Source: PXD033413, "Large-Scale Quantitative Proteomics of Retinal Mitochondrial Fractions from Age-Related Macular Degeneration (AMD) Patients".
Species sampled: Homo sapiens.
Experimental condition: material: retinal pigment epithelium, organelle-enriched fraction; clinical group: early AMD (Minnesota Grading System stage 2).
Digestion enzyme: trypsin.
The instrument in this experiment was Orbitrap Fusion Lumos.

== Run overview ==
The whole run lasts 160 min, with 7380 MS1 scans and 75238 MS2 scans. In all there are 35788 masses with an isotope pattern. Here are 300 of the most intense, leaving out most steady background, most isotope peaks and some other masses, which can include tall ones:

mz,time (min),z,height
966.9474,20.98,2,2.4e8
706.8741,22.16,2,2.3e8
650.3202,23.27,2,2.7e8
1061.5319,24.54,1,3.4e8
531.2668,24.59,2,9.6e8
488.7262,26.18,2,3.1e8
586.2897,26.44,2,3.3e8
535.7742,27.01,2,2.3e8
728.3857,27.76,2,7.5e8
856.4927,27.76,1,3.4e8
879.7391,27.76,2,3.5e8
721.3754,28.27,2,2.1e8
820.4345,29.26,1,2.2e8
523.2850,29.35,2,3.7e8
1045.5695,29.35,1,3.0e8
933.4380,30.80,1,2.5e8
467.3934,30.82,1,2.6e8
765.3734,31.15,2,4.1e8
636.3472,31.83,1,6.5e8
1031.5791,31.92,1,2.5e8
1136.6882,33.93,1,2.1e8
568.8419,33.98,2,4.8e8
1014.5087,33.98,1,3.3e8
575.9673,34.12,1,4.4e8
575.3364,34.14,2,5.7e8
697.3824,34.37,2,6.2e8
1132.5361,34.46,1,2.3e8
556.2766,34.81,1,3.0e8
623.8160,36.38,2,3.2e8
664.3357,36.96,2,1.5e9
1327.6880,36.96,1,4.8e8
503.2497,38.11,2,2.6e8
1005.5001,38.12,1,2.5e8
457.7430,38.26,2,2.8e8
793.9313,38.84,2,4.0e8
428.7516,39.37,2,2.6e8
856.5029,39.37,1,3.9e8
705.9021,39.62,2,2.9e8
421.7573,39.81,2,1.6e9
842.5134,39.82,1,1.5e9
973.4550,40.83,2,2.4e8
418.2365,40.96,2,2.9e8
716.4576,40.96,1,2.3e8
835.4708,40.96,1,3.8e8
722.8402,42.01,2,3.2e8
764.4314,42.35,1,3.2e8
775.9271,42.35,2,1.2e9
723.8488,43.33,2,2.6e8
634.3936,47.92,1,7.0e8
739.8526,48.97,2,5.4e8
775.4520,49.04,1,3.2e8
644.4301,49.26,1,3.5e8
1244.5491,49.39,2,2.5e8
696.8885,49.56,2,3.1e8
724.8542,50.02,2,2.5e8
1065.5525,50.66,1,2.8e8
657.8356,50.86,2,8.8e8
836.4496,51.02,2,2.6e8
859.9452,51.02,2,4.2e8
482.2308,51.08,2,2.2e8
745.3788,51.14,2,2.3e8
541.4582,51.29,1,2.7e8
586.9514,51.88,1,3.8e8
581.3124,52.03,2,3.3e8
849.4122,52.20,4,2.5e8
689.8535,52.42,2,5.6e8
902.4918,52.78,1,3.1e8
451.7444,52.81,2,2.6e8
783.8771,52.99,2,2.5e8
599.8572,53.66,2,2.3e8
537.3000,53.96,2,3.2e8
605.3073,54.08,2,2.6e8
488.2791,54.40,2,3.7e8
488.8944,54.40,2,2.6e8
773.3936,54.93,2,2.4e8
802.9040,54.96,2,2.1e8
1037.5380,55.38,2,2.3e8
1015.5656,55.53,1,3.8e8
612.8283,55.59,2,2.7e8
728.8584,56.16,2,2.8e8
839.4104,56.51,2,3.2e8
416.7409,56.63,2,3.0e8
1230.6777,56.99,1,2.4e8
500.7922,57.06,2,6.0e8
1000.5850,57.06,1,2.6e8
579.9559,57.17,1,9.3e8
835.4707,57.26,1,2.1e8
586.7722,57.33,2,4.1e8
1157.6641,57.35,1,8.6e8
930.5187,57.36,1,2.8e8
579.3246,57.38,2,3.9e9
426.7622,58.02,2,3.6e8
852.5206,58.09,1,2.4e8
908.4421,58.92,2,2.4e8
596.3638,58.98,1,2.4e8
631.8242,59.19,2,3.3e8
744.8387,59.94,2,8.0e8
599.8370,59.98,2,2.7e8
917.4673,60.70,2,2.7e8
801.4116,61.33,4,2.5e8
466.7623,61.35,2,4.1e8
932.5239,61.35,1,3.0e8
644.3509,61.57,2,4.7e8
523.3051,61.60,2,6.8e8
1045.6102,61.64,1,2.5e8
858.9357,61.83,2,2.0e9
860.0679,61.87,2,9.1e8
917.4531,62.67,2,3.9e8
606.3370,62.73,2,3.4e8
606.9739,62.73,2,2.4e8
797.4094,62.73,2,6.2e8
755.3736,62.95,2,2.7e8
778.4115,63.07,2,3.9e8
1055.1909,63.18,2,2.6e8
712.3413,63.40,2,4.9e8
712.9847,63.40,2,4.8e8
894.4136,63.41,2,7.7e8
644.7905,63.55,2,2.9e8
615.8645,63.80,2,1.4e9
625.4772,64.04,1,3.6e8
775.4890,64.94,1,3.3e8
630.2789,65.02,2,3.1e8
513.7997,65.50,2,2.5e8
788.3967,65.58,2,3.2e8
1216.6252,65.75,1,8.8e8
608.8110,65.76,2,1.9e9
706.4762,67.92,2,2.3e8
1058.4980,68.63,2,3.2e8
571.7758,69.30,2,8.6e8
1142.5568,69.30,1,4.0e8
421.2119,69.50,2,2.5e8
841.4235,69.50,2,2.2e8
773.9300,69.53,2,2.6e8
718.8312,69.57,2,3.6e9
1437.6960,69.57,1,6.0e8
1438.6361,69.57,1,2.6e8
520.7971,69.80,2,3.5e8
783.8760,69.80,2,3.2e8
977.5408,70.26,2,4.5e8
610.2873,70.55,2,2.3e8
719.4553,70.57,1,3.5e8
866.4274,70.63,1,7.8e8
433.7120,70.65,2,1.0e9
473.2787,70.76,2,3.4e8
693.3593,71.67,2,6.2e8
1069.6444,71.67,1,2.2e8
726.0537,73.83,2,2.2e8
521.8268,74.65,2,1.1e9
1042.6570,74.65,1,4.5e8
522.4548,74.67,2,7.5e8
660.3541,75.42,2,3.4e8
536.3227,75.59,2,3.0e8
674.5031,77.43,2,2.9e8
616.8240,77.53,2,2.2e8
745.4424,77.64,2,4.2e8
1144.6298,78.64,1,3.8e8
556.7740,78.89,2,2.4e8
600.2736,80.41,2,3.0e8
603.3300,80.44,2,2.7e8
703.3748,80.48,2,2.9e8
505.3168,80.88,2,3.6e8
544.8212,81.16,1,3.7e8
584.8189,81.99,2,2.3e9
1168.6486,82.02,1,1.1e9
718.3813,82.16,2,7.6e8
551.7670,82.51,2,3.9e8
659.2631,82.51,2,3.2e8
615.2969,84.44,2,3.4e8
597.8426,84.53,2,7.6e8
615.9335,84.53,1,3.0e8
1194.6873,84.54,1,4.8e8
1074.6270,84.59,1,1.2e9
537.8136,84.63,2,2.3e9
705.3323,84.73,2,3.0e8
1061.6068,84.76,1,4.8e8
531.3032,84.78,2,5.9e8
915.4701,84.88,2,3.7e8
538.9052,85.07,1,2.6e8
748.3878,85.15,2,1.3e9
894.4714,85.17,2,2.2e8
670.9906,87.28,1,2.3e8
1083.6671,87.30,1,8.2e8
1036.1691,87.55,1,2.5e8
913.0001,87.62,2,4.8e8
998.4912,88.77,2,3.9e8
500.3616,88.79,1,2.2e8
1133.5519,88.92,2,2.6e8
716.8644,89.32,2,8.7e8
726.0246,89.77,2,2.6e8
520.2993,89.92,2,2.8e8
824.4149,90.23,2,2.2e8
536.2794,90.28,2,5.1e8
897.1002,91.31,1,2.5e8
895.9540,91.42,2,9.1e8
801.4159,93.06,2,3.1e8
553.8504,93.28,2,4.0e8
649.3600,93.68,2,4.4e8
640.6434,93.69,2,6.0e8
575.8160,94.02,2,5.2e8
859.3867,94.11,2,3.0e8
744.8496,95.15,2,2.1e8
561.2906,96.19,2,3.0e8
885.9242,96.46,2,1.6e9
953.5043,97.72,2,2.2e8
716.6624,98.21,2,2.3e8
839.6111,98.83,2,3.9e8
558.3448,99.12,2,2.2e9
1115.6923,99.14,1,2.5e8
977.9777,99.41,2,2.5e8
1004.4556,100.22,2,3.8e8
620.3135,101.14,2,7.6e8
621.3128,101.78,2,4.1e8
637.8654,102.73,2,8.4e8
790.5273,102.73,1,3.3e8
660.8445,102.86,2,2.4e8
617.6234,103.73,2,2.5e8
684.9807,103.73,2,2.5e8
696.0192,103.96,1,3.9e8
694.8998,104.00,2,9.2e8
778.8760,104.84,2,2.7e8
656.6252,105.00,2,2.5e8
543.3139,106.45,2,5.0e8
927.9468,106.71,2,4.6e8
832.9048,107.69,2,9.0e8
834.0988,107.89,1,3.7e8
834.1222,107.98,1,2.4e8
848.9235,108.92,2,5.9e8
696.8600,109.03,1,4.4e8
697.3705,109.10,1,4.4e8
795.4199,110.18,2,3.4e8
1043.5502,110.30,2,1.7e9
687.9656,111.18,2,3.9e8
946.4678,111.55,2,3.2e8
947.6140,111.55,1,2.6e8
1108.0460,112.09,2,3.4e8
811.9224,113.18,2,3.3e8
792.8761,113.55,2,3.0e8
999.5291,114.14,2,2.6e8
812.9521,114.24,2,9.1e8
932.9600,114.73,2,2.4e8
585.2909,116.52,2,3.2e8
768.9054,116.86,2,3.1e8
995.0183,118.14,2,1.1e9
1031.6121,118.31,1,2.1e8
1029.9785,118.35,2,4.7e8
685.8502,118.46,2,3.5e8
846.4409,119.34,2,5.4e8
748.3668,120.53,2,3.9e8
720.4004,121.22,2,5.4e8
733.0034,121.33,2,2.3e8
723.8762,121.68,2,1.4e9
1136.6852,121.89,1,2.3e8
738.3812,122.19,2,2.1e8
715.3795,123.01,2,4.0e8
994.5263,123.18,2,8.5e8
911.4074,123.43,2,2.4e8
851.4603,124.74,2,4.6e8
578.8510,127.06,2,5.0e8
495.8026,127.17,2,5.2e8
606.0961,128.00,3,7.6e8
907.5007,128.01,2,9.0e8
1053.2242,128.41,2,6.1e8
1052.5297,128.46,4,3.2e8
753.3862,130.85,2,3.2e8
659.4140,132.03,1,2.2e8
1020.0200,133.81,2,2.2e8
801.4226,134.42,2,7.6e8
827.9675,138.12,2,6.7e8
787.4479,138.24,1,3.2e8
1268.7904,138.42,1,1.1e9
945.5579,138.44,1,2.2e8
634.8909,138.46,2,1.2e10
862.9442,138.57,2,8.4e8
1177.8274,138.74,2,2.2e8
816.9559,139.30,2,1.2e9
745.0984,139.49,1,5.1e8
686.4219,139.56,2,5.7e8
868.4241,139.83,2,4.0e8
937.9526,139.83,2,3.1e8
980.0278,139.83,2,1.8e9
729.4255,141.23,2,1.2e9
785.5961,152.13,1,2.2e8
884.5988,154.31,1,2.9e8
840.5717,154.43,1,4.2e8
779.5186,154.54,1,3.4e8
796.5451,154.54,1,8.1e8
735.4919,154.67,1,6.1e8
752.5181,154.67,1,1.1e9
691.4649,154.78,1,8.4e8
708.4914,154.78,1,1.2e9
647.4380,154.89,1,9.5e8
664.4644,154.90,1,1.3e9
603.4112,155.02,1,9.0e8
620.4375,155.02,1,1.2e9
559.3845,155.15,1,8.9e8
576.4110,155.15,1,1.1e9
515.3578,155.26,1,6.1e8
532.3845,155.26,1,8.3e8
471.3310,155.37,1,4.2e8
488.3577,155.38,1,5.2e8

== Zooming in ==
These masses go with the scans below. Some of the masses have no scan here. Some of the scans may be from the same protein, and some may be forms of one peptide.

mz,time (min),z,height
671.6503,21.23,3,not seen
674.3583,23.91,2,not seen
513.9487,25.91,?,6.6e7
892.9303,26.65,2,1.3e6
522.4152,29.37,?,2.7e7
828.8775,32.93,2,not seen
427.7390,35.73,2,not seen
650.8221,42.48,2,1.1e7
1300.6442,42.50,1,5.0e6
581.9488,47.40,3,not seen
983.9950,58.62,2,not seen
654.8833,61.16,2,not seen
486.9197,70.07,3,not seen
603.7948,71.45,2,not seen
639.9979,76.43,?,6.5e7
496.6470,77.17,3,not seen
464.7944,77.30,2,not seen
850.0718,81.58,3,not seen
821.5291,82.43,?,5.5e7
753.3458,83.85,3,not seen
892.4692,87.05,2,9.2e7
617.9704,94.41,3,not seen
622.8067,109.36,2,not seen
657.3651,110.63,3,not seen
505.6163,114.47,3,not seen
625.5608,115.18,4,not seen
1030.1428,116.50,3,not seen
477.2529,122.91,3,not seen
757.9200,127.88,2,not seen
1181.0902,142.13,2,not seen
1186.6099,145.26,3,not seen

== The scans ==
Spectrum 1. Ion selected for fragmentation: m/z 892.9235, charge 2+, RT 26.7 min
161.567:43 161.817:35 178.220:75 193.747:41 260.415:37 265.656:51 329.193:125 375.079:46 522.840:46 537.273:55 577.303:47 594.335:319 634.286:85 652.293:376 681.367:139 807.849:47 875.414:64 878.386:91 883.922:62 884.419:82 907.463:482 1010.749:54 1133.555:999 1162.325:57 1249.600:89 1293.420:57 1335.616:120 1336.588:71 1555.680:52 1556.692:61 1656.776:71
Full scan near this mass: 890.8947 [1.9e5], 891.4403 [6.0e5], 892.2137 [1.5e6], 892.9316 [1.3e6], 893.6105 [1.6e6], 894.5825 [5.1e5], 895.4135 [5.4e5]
Ranking:
#1 KTGYSDPEPESPPAPGR, 99%
Assigned peaks: 329.19 = y3, 594.34 = y6, 681.37 = y7, 907.46 = y9, 1133.56 = y11, 1335.62 = y13, 652.29 = b6, 878.39 = b8, 577.30 = y6-NH3, 634.29 = b6-H2O, 883.92 = precursor-H2O++, 884.42 = precursor-NH3++

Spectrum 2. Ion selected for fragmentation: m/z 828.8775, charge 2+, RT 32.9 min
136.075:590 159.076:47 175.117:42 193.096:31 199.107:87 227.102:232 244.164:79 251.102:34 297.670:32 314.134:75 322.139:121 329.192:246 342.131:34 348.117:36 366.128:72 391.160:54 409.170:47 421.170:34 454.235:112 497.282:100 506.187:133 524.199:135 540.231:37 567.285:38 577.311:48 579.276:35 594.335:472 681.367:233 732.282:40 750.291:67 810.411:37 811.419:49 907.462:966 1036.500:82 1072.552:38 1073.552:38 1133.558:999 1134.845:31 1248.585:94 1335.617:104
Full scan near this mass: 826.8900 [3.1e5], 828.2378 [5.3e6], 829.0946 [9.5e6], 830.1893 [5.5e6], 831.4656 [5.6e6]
Against scan 1, the neutral mass is about 128.09 Da lighter. The peaks in common include scan 1's y3, y6, y7, y9, y11 and y13. Moved by the same mass: that scan's b6 to 524.20 (b5 here), b8 to 750.29 (b7 here).
Ranking:
#1 TGYSDPEPESPPAPGR, 99%
Assigned peaks: 175.12 = y1, 329.19 = y3, 497.28 = y5, 594.34 = y6, 681.37 = y7, 810.41 = y8, 907.46 = y9, 454.24 = y9++, 1036.50 = y10, 1133.56 = y11, 567.29 = y11++, 1248.59 = y12, 1335.62 = y13, 159.08 = b2, 322.14 = b3, 409.17 = b4, 524.20 = b5, 750.29 = b7, 577.31 = y6-NH3, 391.16 = b4-H2O, 506.19 = b5-H2O, 732.28 = b7-H2O, 199.11 = internal PE-CO, 227.10 = internal PE, 251.10 = internal YS, 314.13 = internal PES, 342.13 = internal DPE, 348.12 = internal YSD-H2O, 366.13 = internal YSD, 540.23 = internal PEPES, 579.28 = internal PESPPA, 136.08 = imm. Y

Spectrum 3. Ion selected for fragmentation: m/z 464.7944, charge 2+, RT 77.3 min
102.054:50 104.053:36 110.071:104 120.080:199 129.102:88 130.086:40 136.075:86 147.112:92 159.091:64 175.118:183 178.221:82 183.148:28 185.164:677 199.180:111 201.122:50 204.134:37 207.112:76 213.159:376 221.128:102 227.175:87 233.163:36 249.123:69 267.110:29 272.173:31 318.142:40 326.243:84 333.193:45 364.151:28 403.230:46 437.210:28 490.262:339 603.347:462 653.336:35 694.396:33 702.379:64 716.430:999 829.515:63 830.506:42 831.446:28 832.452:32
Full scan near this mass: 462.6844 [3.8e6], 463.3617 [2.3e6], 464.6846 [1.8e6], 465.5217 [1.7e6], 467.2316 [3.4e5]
Ranking:
#1 VIILSLDR, 99%
Assigned peaks: 175.12 = y1, 403.23 = y3, 490.26 = y4, 603.35 = y5, 716.43 = y6, 829.52 = y7, 213.16 = b2, 326.24 = b3, 185.16 = a2, 199.18 = internal II-CO, 201.12 = internal LS, 227.18 = internal II

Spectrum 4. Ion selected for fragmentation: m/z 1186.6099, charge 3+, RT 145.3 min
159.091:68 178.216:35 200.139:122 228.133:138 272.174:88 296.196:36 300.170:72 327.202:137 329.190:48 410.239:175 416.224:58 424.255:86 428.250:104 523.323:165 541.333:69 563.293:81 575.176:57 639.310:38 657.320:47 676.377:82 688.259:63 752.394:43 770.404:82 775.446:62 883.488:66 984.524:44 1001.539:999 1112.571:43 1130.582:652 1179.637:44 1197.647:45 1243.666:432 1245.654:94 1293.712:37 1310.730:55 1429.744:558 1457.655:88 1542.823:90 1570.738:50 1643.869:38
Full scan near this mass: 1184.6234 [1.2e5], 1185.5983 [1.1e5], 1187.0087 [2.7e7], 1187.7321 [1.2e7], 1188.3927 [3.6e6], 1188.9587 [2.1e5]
Ranking:
#1 NLVTLPNTTATAILC[+57.0215]SDETIWLEPEVLFSGPR, 99%
Assigned peaks: 272.17 = y2, 329.19 = y3, 416.22 = y4, 563.29 = y5, 676.38 = y6, 775.45 = y7, 1001.54 = y9, 1130.58 = y10, 1243.67 = y11, 1429.74 = y12, 1542.82 = y13, 1643.87 = y14, 228.13 = b2, 327.20 = b3, 428.25 = b4, 541.33 = b5, 1197.65 = b12, 1310.73 = b13, 1112.57 = y10-H2O, 410.24 = b4-H2O, 523.32 = b5-H2O, 1179.64 = b12-H2O, 1293.71 = b13-NH3, 200.14 = a2, 300.17 = internal IW, 159.09 = imm. W

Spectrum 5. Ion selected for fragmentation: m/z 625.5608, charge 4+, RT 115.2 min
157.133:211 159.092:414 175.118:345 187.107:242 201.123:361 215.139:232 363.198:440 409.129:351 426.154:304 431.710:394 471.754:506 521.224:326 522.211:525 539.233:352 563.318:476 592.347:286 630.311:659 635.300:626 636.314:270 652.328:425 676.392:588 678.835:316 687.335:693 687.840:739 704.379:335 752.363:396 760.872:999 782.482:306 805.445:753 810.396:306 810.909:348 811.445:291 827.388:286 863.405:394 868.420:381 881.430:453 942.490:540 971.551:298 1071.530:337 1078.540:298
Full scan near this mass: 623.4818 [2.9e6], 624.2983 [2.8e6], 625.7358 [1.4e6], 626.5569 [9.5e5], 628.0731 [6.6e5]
Ranking:
#1 QC[+57.0215]HLLLDVFNSTEHELTVSTR, 99%
Assigned peaks: 175.12 = y1, 363.20 = y3, 563.32 = y5, 676.39 = y6, 805.45 = y7, 942.49 = y8, 471.75 = y8++, 1071.53 = y9, 630.31 = y11++, 687.34 = y12++, 760.87 = y13++, 810.40 = y14++, 426.15 = b3, 539.23 = b4, 652.33 = b5, 678.84 = y12-NH3++, 752.36 = y13-NH3++, 409.13 = b3-NH3, 521.22 = b4-H2O, 522.21 = b4-NH3, 635.30 = b5-NH3, 863.41 = b7-NH3, 431.71 = b7-H2O++, 187.11 = internal VS, 201.12 = internal TV, 215.14 = internal LT, 687.84 = y12++ iso1

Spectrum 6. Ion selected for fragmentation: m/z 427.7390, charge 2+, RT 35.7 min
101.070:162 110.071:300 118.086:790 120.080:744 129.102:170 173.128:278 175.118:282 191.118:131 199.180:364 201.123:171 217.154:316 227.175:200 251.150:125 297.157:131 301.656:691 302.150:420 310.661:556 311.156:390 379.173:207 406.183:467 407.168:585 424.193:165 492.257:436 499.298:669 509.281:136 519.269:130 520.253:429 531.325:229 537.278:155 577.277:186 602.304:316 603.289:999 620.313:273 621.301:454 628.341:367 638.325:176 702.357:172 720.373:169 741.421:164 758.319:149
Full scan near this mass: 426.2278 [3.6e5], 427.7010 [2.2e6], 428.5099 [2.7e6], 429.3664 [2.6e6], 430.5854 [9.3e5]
Ranking:
#1 QGTHITVV, 98%
Assigned peaks: 118.09 = y1, 217.15 = y2, 424.19 = b4, 537.28 = b5, 638.33 = b6, 406.18 = b4-H2O, 407.17 = b4-NH3, 519.27 = b5-H2O, 520.25 = b5-NH3, 620.31 = b6-H2O, 621.30 = b6-NH3, 310.66 = b6-H2O++, 311.16 = b6-NH3++, 720.37 = b7-NH3, 101.07 = a1, 509.28 = a5, 173.13 = internal TV-CO, 201.12 = internal TV, 251.15 = internal HI, 110.07 = imm. H

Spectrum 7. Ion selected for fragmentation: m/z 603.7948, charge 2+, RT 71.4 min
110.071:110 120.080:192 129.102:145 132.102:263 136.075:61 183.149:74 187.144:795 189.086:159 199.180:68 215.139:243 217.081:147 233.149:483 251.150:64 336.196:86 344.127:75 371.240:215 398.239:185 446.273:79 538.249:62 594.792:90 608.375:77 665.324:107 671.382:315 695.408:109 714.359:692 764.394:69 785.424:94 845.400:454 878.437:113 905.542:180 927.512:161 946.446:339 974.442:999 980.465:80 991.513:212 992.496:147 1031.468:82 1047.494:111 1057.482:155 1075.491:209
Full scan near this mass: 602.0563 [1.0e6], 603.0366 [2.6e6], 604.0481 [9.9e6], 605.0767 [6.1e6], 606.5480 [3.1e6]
Ranking:
#1 TIRPMDMETI, 99%
Assigned peaks: 132.10 = y1, 233.15 = y2, 215.14 = b2, 371.24 = b3, 714.36 = b6, 845.40 = b7, 974.44 = b8, 1075.49 = b9, 538.25 = b9++, 1057.48 = b9-H2O, 187.14 = a2, 946.45 = a8, 1047.49 = a9, 594.79 = precursor-H2O++, 344.13 = internal PMD

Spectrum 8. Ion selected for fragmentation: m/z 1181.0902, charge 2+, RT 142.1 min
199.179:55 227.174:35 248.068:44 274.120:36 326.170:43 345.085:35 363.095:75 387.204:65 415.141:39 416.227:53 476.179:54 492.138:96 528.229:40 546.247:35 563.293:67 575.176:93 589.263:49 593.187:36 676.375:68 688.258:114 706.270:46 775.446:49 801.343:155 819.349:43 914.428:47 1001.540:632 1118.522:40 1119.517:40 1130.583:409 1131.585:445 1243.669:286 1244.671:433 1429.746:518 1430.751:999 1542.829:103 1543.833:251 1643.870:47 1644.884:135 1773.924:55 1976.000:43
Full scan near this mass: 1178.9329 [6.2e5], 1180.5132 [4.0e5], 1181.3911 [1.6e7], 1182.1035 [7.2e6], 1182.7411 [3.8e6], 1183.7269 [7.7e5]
Against scan 4, this peptide measures about 1196.64 Da lighter. Recurring here: that scan's y6, y7, y9, y10, y11, y12, y13 and y14.
Ranking:
#1 ILC[+57.0215]SDETIWLEPEVLFSGPR, 99%
Assigned peaks: 416.23 = y4, 563.29 = y5, 676.38 = y6, 775.45 = y7, 1001.54 = y9, 1130.58 = y10, 1243.67 = y11, 1429.75 = y12, 1542.83 = y13, 1643.87 = y14, 227.17 = b2, 387.20 = b3, 589.26 = b5, 819.35 = b7, 1118.52 = b9, 801.34 = b7-H2O, 914.43 = b8-H2O, 199.18 = a2, 248.07 = internal C[+57.0215]S, 274.12 = internal LC[+57.0215], 326.17 = internal PEV, 345.09 = internal C[+57.0215]SD-H2O, 363.10 = internal C[+57.0215]SD, 476.18 = internal LC[+57.0215]SD, 492.14 = internal C[+57.0215]SDE, 1119.52 = b9 iso1, 1131.59 = y10 iso1, 1244.67 = y11 iso1

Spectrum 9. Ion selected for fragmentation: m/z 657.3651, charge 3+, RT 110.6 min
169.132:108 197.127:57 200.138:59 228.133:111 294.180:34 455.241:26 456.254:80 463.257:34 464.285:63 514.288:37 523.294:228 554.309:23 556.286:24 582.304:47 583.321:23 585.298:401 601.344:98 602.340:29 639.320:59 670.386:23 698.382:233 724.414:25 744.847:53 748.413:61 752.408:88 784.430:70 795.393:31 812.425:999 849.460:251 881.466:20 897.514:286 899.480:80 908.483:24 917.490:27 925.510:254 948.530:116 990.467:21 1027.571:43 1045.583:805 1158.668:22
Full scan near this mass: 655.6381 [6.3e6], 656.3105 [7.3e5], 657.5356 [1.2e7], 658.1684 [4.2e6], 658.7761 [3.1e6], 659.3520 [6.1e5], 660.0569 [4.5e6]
Ranking:
#1 RAEVEINIPVTFHGLFK, 99%
Assigned peaks: 294.18 = y2, 464.29 = y4, 601.34 = y5, 748.41 = y6, 849.46 = y7, 948.53 = y8, 1045.58 = y9, 523.29 = y9++, 1158.67 = y10, 456.25 = b4, 585.30 = b5, 698.38 = b6, 812.43 = b7, 925.51 = b8, 463.26 = b8++, 1027.57 = y9-H2O, 514.29 = y9-H2O++, 795.39 = b7-NH3, 908.48 = b8-NH3, 670.39 = a6, 784.43 = a7, 897.51 = a8, 169.13 = internal PV-CO, 197.13 = internal PV, 200.14 = internal IN-CO, 228.13 = internal IN, 455.24 = internal FHGL, 582.30 = internal PVTFH, 639.32 = internal PVTFHG

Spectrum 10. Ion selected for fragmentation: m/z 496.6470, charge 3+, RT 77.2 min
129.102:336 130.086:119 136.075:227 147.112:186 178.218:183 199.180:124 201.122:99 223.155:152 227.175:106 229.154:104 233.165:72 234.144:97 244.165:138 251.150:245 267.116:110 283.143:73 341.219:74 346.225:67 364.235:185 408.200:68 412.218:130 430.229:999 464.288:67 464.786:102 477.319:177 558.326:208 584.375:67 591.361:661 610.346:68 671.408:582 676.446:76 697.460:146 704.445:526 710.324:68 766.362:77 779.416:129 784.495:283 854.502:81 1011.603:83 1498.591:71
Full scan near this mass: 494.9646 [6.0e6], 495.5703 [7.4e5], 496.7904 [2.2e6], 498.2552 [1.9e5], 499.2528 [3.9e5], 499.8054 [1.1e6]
Ranking:
#1 HLILNLILKPGEK, 99%
Assigned peaks: 147.11 = y1, 430.23 = y4, 558.33 = y5, 671.41 = y6, 784.50 = y7, 1011.60 = y9, 251.15 = b2, 364.24 = b3, 477.32 = b4, 591.36 = b5, 704.45 = b6, 129.10 = y1-H2O, 130.09 = y1-NH3, 412.22 = y4-H2O, 346.23 = b3-H2O, 223.16 = a2, 676.45 = a6, 199.18 = internal LI-CO, 227.18 = internal LI, 341.22 = internal ILN

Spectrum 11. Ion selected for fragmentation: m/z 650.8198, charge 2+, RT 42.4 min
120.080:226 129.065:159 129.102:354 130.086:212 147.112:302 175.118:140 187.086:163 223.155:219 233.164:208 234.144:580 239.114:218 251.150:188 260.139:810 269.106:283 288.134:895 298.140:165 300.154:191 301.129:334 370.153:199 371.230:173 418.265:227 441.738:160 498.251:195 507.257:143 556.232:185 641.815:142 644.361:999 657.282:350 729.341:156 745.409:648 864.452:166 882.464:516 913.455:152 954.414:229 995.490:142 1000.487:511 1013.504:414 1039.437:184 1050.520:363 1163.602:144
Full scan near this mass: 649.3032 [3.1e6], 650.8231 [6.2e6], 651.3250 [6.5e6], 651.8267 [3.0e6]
Ranking:
#1 TWMHTPEALSK, 99%
Assigned peaks: 147.11 = y1, 234.14 = y2, 418.27 = y4, 644.36 = y6, 745.41 = y7, 882.46 = y8, 441.74 = y8++, 1013.50 = y9, 507.26 = y9++, 288.13 = b2, 556.23 = b4, 657.28 = b5, 954.41 = b8, 129.10 = y1-H2O, 130.09 = y1-NH3, 864.45 = y8-H2O, 995.49 = y9-H2O, 498.25 = y9-H2O++, 260.14 = a2, 641.82 = precursor-H2O++, 239.11 = internal HT, 269.11 = internal MH, 298.14 = internal PEA, 370.15 = internal MHT

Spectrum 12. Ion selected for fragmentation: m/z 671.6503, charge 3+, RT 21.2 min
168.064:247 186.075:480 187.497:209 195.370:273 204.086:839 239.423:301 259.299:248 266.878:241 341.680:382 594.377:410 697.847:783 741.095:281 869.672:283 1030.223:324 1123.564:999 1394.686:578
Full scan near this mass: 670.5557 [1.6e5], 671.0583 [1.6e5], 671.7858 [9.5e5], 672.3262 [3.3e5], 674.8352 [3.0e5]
Ranking: unassigned

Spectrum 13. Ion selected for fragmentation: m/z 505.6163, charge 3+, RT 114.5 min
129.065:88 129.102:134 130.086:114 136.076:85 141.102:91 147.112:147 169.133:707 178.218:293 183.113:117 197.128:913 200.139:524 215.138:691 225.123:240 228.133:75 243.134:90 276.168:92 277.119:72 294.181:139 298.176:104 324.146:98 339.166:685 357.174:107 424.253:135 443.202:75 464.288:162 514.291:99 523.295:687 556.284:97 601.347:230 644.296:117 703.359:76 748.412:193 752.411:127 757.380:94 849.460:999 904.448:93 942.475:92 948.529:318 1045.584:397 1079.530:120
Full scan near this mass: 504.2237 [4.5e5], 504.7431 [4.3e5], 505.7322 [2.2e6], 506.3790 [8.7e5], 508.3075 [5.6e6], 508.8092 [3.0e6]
Compared with scan 9, this peptide measures about 455.25 Da lighter. Shared peaks include that scan's y2, y4, y5, y6, y7, y8, y9 and y9++. Shifted by that mass: scan 9's b6 to 243.13 (b2 here), b7 to 357.17 (b3 here).
Ranking:
#1 EINIPVTFHGLFK, 99%
Assigned peaks: 147.11 = y1, 294.18 = y2, 464.29 = y4, 601.35 = y5, 748.41 = y6, 849.46 = y7, 948.53 = y8, 1045.58 = y9, 523.30 = y9++, 243.13 = b2, 357.17 = b3, 129.10 = y1-H2O, 130.09 = y1-NH3, 276.17 = y2-H2O, 514.29 = y9-H2O++, 225.12 = b2-H2O, 339.17 = b3-H2O, 215.14 = a2, 169.13 = internal PV-CO, 197.13 = internal PV, 200.14 = internal IN-CO, 228.13 = internal IN, 298.18 = internal PVT, 424.25 = internal NIPV, 443.20 = internal TFHG

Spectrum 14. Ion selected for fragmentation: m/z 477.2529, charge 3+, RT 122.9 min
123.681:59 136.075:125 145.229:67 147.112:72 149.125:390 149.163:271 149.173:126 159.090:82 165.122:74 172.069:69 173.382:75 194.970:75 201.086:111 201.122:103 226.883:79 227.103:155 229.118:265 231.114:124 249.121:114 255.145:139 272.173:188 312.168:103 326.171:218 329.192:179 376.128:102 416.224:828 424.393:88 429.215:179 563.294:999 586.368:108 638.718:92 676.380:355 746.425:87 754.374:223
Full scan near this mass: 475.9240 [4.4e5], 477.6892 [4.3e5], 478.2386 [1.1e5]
Against scan 8, this peptide measures about 931.43 Da lighter. Recurring here: scan 8's y4, y5 and y6.
Ranking:
#1 WLEPEVLFSGPR, 99%
Assigned peaks: 272.17 = y2, 329.19 = y3, 416.22 = y4, 563.29 = y5, 676.38 = y6, 429.22 = b3, 754.37 = b6, 255.15 = y2-NH3, 312.17 = y3-NH3, 201.12 = internal EV-CO, 227.10 = internal EP, 229.12 = internal EV, 326.17 = internal PEV, 159.09 = imm. W

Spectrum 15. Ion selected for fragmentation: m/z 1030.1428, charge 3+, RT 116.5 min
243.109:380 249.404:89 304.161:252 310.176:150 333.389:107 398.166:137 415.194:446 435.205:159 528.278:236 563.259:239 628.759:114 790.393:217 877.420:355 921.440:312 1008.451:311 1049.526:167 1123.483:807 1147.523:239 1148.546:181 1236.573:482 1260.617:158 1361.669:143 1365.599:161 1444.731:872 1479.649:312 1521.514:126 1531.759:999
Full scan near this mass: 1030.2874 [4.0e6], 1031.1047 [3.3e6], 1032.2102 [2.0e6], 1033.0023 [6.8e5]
Ranking:
#1 LKEAQNTC[+57.0215]AMLTTFNEIDMSNIQEMR, 90%
Assigned peaks: 435.21 = y3, 563.26 = y4, 790.39 = y6, 877.42 = y7, 1008.45 = y8, 1123.48 = y9, 1236.57 = y10, 1365.60 = y11, 1479.65 = y12, 1147.52 = b10, 1260.62 = b11, 1361.67 = b12, 243.11 = internal QN
Likely interfering peptide: ATNQISPAQVQGYFMLYK, charge 2, m/z 1030.02; its peaks: 310.18 = y2, 415.19 = b4, 528.28 = b5, 1444.73 = y12, 1531.76 = y13

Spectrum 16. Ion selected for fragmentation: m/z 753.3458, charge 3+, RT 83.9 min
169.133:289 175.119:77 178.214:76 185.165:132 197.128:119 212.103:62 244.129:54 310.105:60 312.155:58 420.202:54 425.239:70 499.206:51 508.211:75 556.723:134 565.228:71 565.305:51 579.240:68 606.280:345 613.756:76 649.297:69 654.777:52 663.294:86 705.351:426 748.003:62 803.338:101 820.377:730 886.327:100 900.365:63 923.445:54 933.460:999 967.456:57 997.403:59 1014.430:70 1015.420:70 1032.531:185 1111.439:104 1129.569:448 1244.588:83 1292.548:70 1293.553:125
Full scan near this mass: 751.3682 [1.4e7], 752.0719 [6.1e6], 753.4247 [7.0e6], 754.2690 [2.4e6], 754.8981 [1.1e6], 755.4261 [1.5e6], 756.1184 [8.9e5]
Ranking:
#1 NPDSHGYDKDPVLDVWNMR, 99%
Assigned peaks: 175.12 = y1, 420.20 = y3, 606.28 = y4, 705.35 = y5, 820.38 = y6, 933.46 = y7, 1032.53 = y8, 1129.57 = y9, 565.31 = y9++, 1244.59 = y10, 212.10 = b2, 886.33 = b8, 1014.43 = b9, 565.23 = b10++, 613.76 = b11++, 663.29 = b12++, 803.34 = y6-NH3, 310.11 = b3-NH3, 997.40 = b9-NH3, 499.21 = b9-NH3++, 1111.44 = b10-H2O, 556.72 = b10-NH3++, 654.78 = b12-NH3++, 169.13 = internal PV-CO, 197.13 = internal PV, 244.13 = internal DK, 312.16 = internal DPV, 425.24 = internal DPVL

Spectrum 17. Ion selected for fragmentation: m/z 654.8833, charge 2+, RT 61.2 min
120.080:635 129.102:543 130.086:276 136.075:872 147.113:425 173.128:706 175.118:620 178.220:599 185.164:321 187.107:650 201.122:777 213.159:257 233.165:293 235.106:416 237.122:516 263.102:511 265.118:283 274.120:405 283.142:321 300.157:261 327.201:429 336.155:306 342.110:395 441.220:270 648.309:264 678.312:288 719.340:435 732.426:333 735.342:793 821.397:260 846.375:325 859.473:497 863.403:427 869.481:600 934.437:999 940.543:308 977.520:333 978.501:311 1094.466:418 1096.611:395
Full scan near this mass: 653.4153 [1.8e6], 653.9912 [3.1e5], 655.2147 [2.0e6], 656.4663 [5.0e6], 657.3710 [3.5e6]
Ranking:
#1 VLNLHLLNSGTK, 90%
Assigned peaks: 147.11 = y1, 732.43 = y7, 869.48 = y8, 1096.61 = y10, 213.16 = b2, 327.20 = b3, 129.10 = y1-H2O, 130.09 = y1-NH3, 185.16 = a2

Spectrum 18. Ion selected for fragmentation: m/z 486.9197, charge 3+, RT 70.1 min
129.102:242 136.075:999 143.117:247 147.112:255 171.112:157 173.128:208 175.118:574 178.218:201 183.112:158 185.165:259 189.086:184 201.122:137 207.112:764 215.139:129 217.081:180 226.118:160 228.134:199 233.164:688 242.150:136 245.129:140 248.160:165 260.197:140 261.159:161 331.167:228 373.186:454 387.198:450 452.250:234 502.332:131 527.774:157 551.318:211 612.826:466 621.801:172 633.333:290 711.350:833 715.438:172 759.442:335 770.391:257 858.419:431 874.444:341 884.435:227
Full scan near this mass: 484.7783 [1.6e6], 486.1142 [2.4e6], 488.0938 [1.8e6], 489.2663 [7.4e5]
Ranking:
#1 AYGLGLNHFVPDR, 99%
Assigned peaks: 175.12 = y1, 387.20 = y3, 633.33 = y5, 770.39 = y6, 884.44 = y7, 527.77 = y9++, 612.83 = y11++, 207.11 = a2, 228.13 = internal GLG, 136.08 = imm. Y

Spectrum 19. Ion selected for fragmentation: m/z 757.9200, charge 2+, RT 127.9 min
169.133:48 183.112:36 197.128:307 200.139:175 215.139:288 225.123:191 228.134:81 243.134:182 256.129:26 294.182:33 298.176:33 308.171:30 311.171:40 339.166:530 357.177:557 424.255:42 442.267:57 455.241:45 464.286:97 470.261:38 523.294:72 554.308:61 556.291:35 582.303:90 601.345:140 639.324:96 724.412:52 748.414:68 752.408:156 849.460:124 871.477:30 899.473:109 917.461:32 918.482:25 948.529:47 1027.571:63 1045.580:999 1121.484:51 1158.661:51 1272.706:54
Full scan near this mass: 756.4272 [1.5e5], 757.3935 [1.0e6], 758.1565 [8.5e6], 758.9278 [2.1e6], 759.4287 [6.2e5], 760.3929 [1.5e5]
Same neutral mass as scan 13, in a different charge state, but 13 min later. Recurring here: scan 13's y2, y4, y5, y6, y7, y8, y9 and y9++.
Ranking:
#1 EINIPVTFHGLFK, 99%
Assigned peaks: 294.18 = y2, 464.29 = y4, 601.35 = y5, 748.41 = y6, 849.46 = y7, 948.53 = y8, 1045.58 = y9, 523.29 = y9++, 1158.66 = y10, 1272.71 = y11, 243.13 = b2, 357.18 = b3, 470.26 = b4, 1027.57 = y9-H2O, 225.12 = b2-H2O, 339.17 = b3-H2O, 215.14 = a2, 442.27 = a4, 169.13 = internal PV-CO, 197.13 = internal PV, 200.14 = internal IN-CO, 228.13 = internal IN, 298.18 = internal PVT, 308.17 = internal HGL, 424.26 = internal NIPV, 455.24 = internal FHGL, 582.30 = internal PVTFH, 639.32 = internal PVTFHG

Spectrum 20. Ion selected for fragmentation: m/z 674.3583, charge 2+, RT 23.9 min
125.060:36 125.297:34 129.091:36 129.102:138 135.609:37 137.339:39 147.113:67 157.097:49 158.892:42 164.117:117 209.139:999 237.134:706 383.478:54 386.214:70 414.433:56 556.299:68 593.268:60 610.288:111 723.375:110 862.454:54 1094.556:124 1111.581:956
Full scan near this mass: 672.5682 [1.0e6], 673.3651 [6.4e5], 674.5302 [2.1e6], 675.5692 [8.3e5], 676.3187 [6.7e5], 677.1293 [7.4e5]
Ranking:
#1 HVPGGGNVQIQNK, 60%
Assigned peaks: 147.11 = y1, 1111.58 = y11, 556.30 = y11++, 237.13 = b2, 129.10 = y1-H2O, 1094.56 = y11-NH3, 209.14 = a2

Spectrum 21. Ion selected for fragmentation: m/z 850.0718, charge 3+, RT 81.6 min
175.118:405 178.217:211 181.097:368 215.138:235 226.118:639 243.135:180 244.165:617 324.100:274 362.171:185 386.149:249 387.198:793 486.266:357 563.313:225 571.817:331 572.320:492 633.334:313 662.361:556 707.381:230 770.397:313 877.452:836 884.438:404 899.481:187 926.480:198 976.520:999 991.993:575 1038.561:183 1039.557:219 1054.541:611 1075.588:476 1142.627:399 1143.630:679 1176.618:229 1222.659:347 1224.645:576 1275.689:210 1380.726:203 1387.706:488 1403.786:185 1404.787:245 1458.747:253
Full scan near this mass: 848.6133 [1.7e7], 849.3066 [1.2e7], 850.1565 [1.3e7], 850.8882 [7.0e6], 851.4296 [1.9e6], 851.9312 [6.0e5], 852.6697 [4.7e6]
Relative to scan 18, this peptide measures about 1089.46 Da heavier. The peaks in common include scan 18's y1, y3, y5, y6 and y7.
Ranking:
#1 YC[+57.0215]GK[+57.0215]PYTYAYGLGLNHFVPDR, 75%
Assigned peaks: 175.12 = y1, 387.20 = y3, 486.27 = y4, 633.33 = y5, 770.40 = y6, 884.44 = y7, 1054.54 = y9, 1224.65 = y11, 1387.71 = y12, 1458.75 = y13, 991.99 = y17++, 324.10 = b2, 362.17 = internal PYT

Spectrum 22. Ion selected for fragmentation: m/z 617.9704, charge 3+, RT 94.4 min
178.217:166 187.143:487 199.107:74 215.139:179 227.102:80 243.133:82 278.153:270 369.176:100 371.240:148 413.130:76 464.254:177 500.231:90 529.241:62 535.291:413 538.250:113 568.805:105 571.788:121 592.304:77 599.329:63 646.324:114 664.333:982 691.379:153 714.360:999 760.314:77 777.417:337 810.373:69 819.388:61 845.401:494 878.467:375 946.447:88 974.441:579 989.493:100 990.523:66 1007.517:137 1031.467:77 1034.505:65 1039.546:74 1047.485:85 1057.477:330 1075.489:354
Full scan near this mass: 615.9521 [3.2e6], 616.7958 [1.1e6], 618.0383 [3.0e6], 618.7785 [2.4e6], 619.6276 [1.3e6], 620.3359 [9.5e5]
Relative to scan 7, this peptide measures about 645.31 Da heavier. Recurring here: that scan's b2, b3, b6, b7, b8, b9 and b9++. Shifted by that mass: scan 7's y1 to 777.42 (y7 here), y2 to 878.47 (y8 here).
Ranking:
#1 TIRPMDMETIEASVMK, 99%
Assigned peaks: 278.15 = y2, 464.25 = y4, 535.29 = y5, 664.33 = y6, 777.42 = y7, 878.47 = y8, 819.39 = y14++, 215.14 = b2, 371.24 = b3, 599.33 = b5, 714.36 = b6, 845.40 = b7, 974.44 = b8, 1075.49 = b9, 538.25 = b9++, 646.32 = y6-H2O, 989.49 = y9-H2O, 1057.48 = b9-H2O, 529.24 = b9-H2O++, 187.14 = a2, 946.45 = a8, 243.13 = internal IE, 500.23 = internal RPMD

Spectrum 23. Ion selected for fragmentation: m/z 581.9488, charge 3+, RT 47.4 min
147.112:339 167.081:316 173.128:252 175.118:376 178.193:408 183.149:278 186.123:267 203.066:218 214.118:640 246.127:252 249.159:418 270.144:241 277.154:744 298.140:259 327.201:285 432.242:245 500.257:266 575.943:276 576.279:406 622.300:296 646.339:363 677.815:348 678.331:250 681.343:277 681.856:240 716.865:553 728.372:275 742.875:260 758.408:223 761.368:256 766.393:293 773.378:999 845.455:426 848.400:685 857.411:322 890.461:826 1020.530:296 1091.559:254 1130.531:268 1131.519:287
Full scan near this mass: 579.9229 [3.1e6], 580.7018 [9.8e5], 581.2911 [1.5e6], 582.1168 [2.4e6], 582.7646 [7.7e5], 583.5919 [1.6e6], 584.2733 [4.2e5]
Ranking:
#1 QMLQSEHPFVN[+0.9840]GVEK, 70%
Assigned peaks: 147.11 = y1, 432.24 = y4, 646.34 = y6, 890.46 = y8, 622.30 = y11++, 742.88 = y13++, 677.82 = y12-NH3++, 575.94 = precursor-H2O+++, 576.28 = precursor-NH3+++

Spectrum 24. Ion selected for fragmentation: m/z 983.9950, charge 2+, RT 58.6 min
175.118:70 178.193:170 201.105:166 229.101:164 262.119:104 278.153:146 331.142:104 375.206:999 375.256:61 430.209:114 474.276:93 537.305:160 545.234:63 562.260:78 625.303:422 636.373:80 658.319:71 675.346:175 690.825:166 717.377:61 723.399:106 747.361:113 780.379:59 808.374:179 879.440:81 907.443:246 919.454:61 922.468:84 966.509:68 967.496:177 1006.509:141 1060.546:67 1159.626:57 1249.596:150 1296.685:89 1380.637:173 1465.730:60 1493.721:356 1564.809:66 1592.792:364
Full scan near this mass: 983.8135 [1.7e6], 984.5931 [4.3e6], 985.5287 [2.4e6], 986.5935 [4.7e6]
Ranking:
#1 LYEQHHVVQDMLVPMK, 99%
Assigned peaks: 278.15 = y2, 375.21 = y3, 474.28 = y4, 1060.55 = y9, 1159.63 = y10, 1296.69 = y11, 717.38 = y12++, 808.37 = b6, 907.44 = b7, 1006.51 = b8, 1249.60 = b10, 625.30 = b10++, 1380.64 = b11, 690.83 = b11++, 1493.72 = b12, 747.36 = b12++, 1592.79 = b13, 780.38 = a6, 1465.73 = a12, 201.11 = internal PM-CO, 229.10 = internal PM

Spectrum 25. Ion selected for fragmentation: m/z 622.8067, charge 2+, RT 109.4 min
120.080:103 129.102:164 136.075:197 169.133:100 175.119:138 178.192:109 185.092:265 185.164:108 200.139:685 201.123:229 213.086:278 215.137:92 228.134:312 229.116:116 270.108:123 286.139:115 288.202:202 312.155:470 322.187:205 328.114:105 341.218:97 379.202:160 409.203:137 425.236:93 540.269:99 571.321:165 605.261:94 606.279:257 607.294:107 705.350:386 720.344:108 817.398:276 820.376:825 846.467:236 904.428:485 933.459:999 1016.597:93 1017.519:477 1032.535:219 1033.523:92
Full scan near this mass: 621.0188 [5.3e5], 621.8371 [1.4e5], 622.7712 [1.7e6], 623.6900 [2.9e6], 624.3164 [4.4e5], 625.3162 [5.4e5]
Compared with scan 16, this peptide measures about 1013.42 Da lighter. Shared peaks include scan 16's y1, y4, y5, y6, y7 and y8.
Ranking:
#1 DPVLDVWNMR, 99%
Assigned peaks: 175.12 = y1, 606.28 = y4, 705.35 = y5, 820.38 = y6, 933.46 = y7, 1032.54 = y8, 213.09 = b2, 312.16 = b3, 425.24 = b4, 540.27 = b5, 185.09 = a2, 201.12 = internal LD-CO, 229.12 = internal LD

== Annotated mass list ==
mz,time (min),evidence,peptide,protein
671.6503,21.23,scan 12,unlabelled,-
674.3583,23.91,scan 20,HVPGGGNVQIQNK (uncertain),"MAP4, if the peptide is right"
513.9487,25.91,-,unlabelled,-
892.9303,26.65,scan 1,KTGYSDPEPESPPAPGR,LMF1
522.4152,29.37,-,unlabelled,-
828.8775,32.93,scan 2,TGYSDPEPESPPAPGR,LMF1
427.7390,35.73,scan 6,QGTHITVV,PDHB
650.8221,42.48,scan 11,TWMHTPEALSK,GULP1
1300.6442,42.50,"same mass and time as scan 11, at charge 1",TWMHTPEALSK,GULP1
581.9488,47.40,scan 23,QMLQSEHPFVN[+0.9840]GVEK (uncertain),"CDR2, if the peptide is right"
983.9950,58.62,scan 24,LYEQHHVVQDMLVPMK,DHCR24
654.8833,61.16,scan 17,VLNLHLLNSGTK,TMEM131
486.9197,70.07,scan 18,AYGLGLNHFVPDR,RPE65
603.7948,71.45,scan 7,TIRPMDMETI,PDHB
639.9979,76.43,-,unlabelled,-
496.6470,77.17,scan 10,HLILNLILKPGEK,TMEM131
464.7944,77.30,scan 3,VIILSLDR,EIF4G2
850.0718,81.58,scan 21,YC[+57.0215]GK[+57.0215]PYTYAYGLGLNHFVPDR (uncertain),"RPE65, if the peptide is right"
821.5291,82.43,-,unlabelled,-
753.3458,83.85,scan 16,NPDSHGYDKDPVLDVWNMR,NDUFB11
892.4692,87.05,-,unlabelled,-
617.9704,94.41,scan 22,TIRPMDMETIEASVMK,PDHB
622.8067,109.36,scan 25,DPVLDVWNMR,NDUFB11
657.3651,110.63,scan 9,RAEVEINIPVTFHGLFK,RPE65
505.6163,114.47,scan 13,EINIPVTFHGLFK,RPE65
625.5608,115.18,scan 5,QC[+57.0215]HLLLDVFNSTEHELTVSTR,TRAPPC9
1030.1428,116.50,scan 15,LKEAQNTC[+57.0215]AMLTTFNEIDMSNIQEMR,DLST
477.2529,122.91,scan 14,WLEPEVLFSGPR,RPE65
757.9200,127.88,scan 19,EINIPVTFHGLFK,RPE65
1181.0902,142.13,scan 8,ILC[+57.0215]SDETIWLEPEVLFSGPR,RPE65
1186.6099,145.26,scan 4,NLVTLPNTTATAILC[+57.0215]SDETIWLEPEVLFSGPR,RPE65

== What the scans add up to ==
- Scans 1 and 2: 2 peptides of Lipase maturation factor 1 (LMF1, Q96S06). These scans cover residues 19-35 of its 567 residues.
- Scans 4, 8, 9, 13, 14, 18 and 19: 6 peptides of Retinoid isomerohydrolase (RPE65, Q16518). These scans cover residues 382-413, 434-446 and 515-531 of its 533 residues. Scan 21 may belong here too.
- Scans 6, 7 and 22: 3 peptides of Pyruvate dehydrogenase E1 component subunit beta, mitochondrial (PDHB, P11177). These scans cover residues 233-240 and 270-285 of its 359 residues.
- Scans 10 and 17: 2 peptides of Transmembrane protein 131 (TMEM131, Q92545). These scans cover residues 342-353 and 923-935 of its 1883 residues.
- Scans 16 and 25: 2 peptides of NADH dehydrogenase [ubiquinone] 1 beta subcomplex subunit 11, mitochondrial (NDUFB11, Q9NX14). These scans cover residues 70-88 of its 153 residues.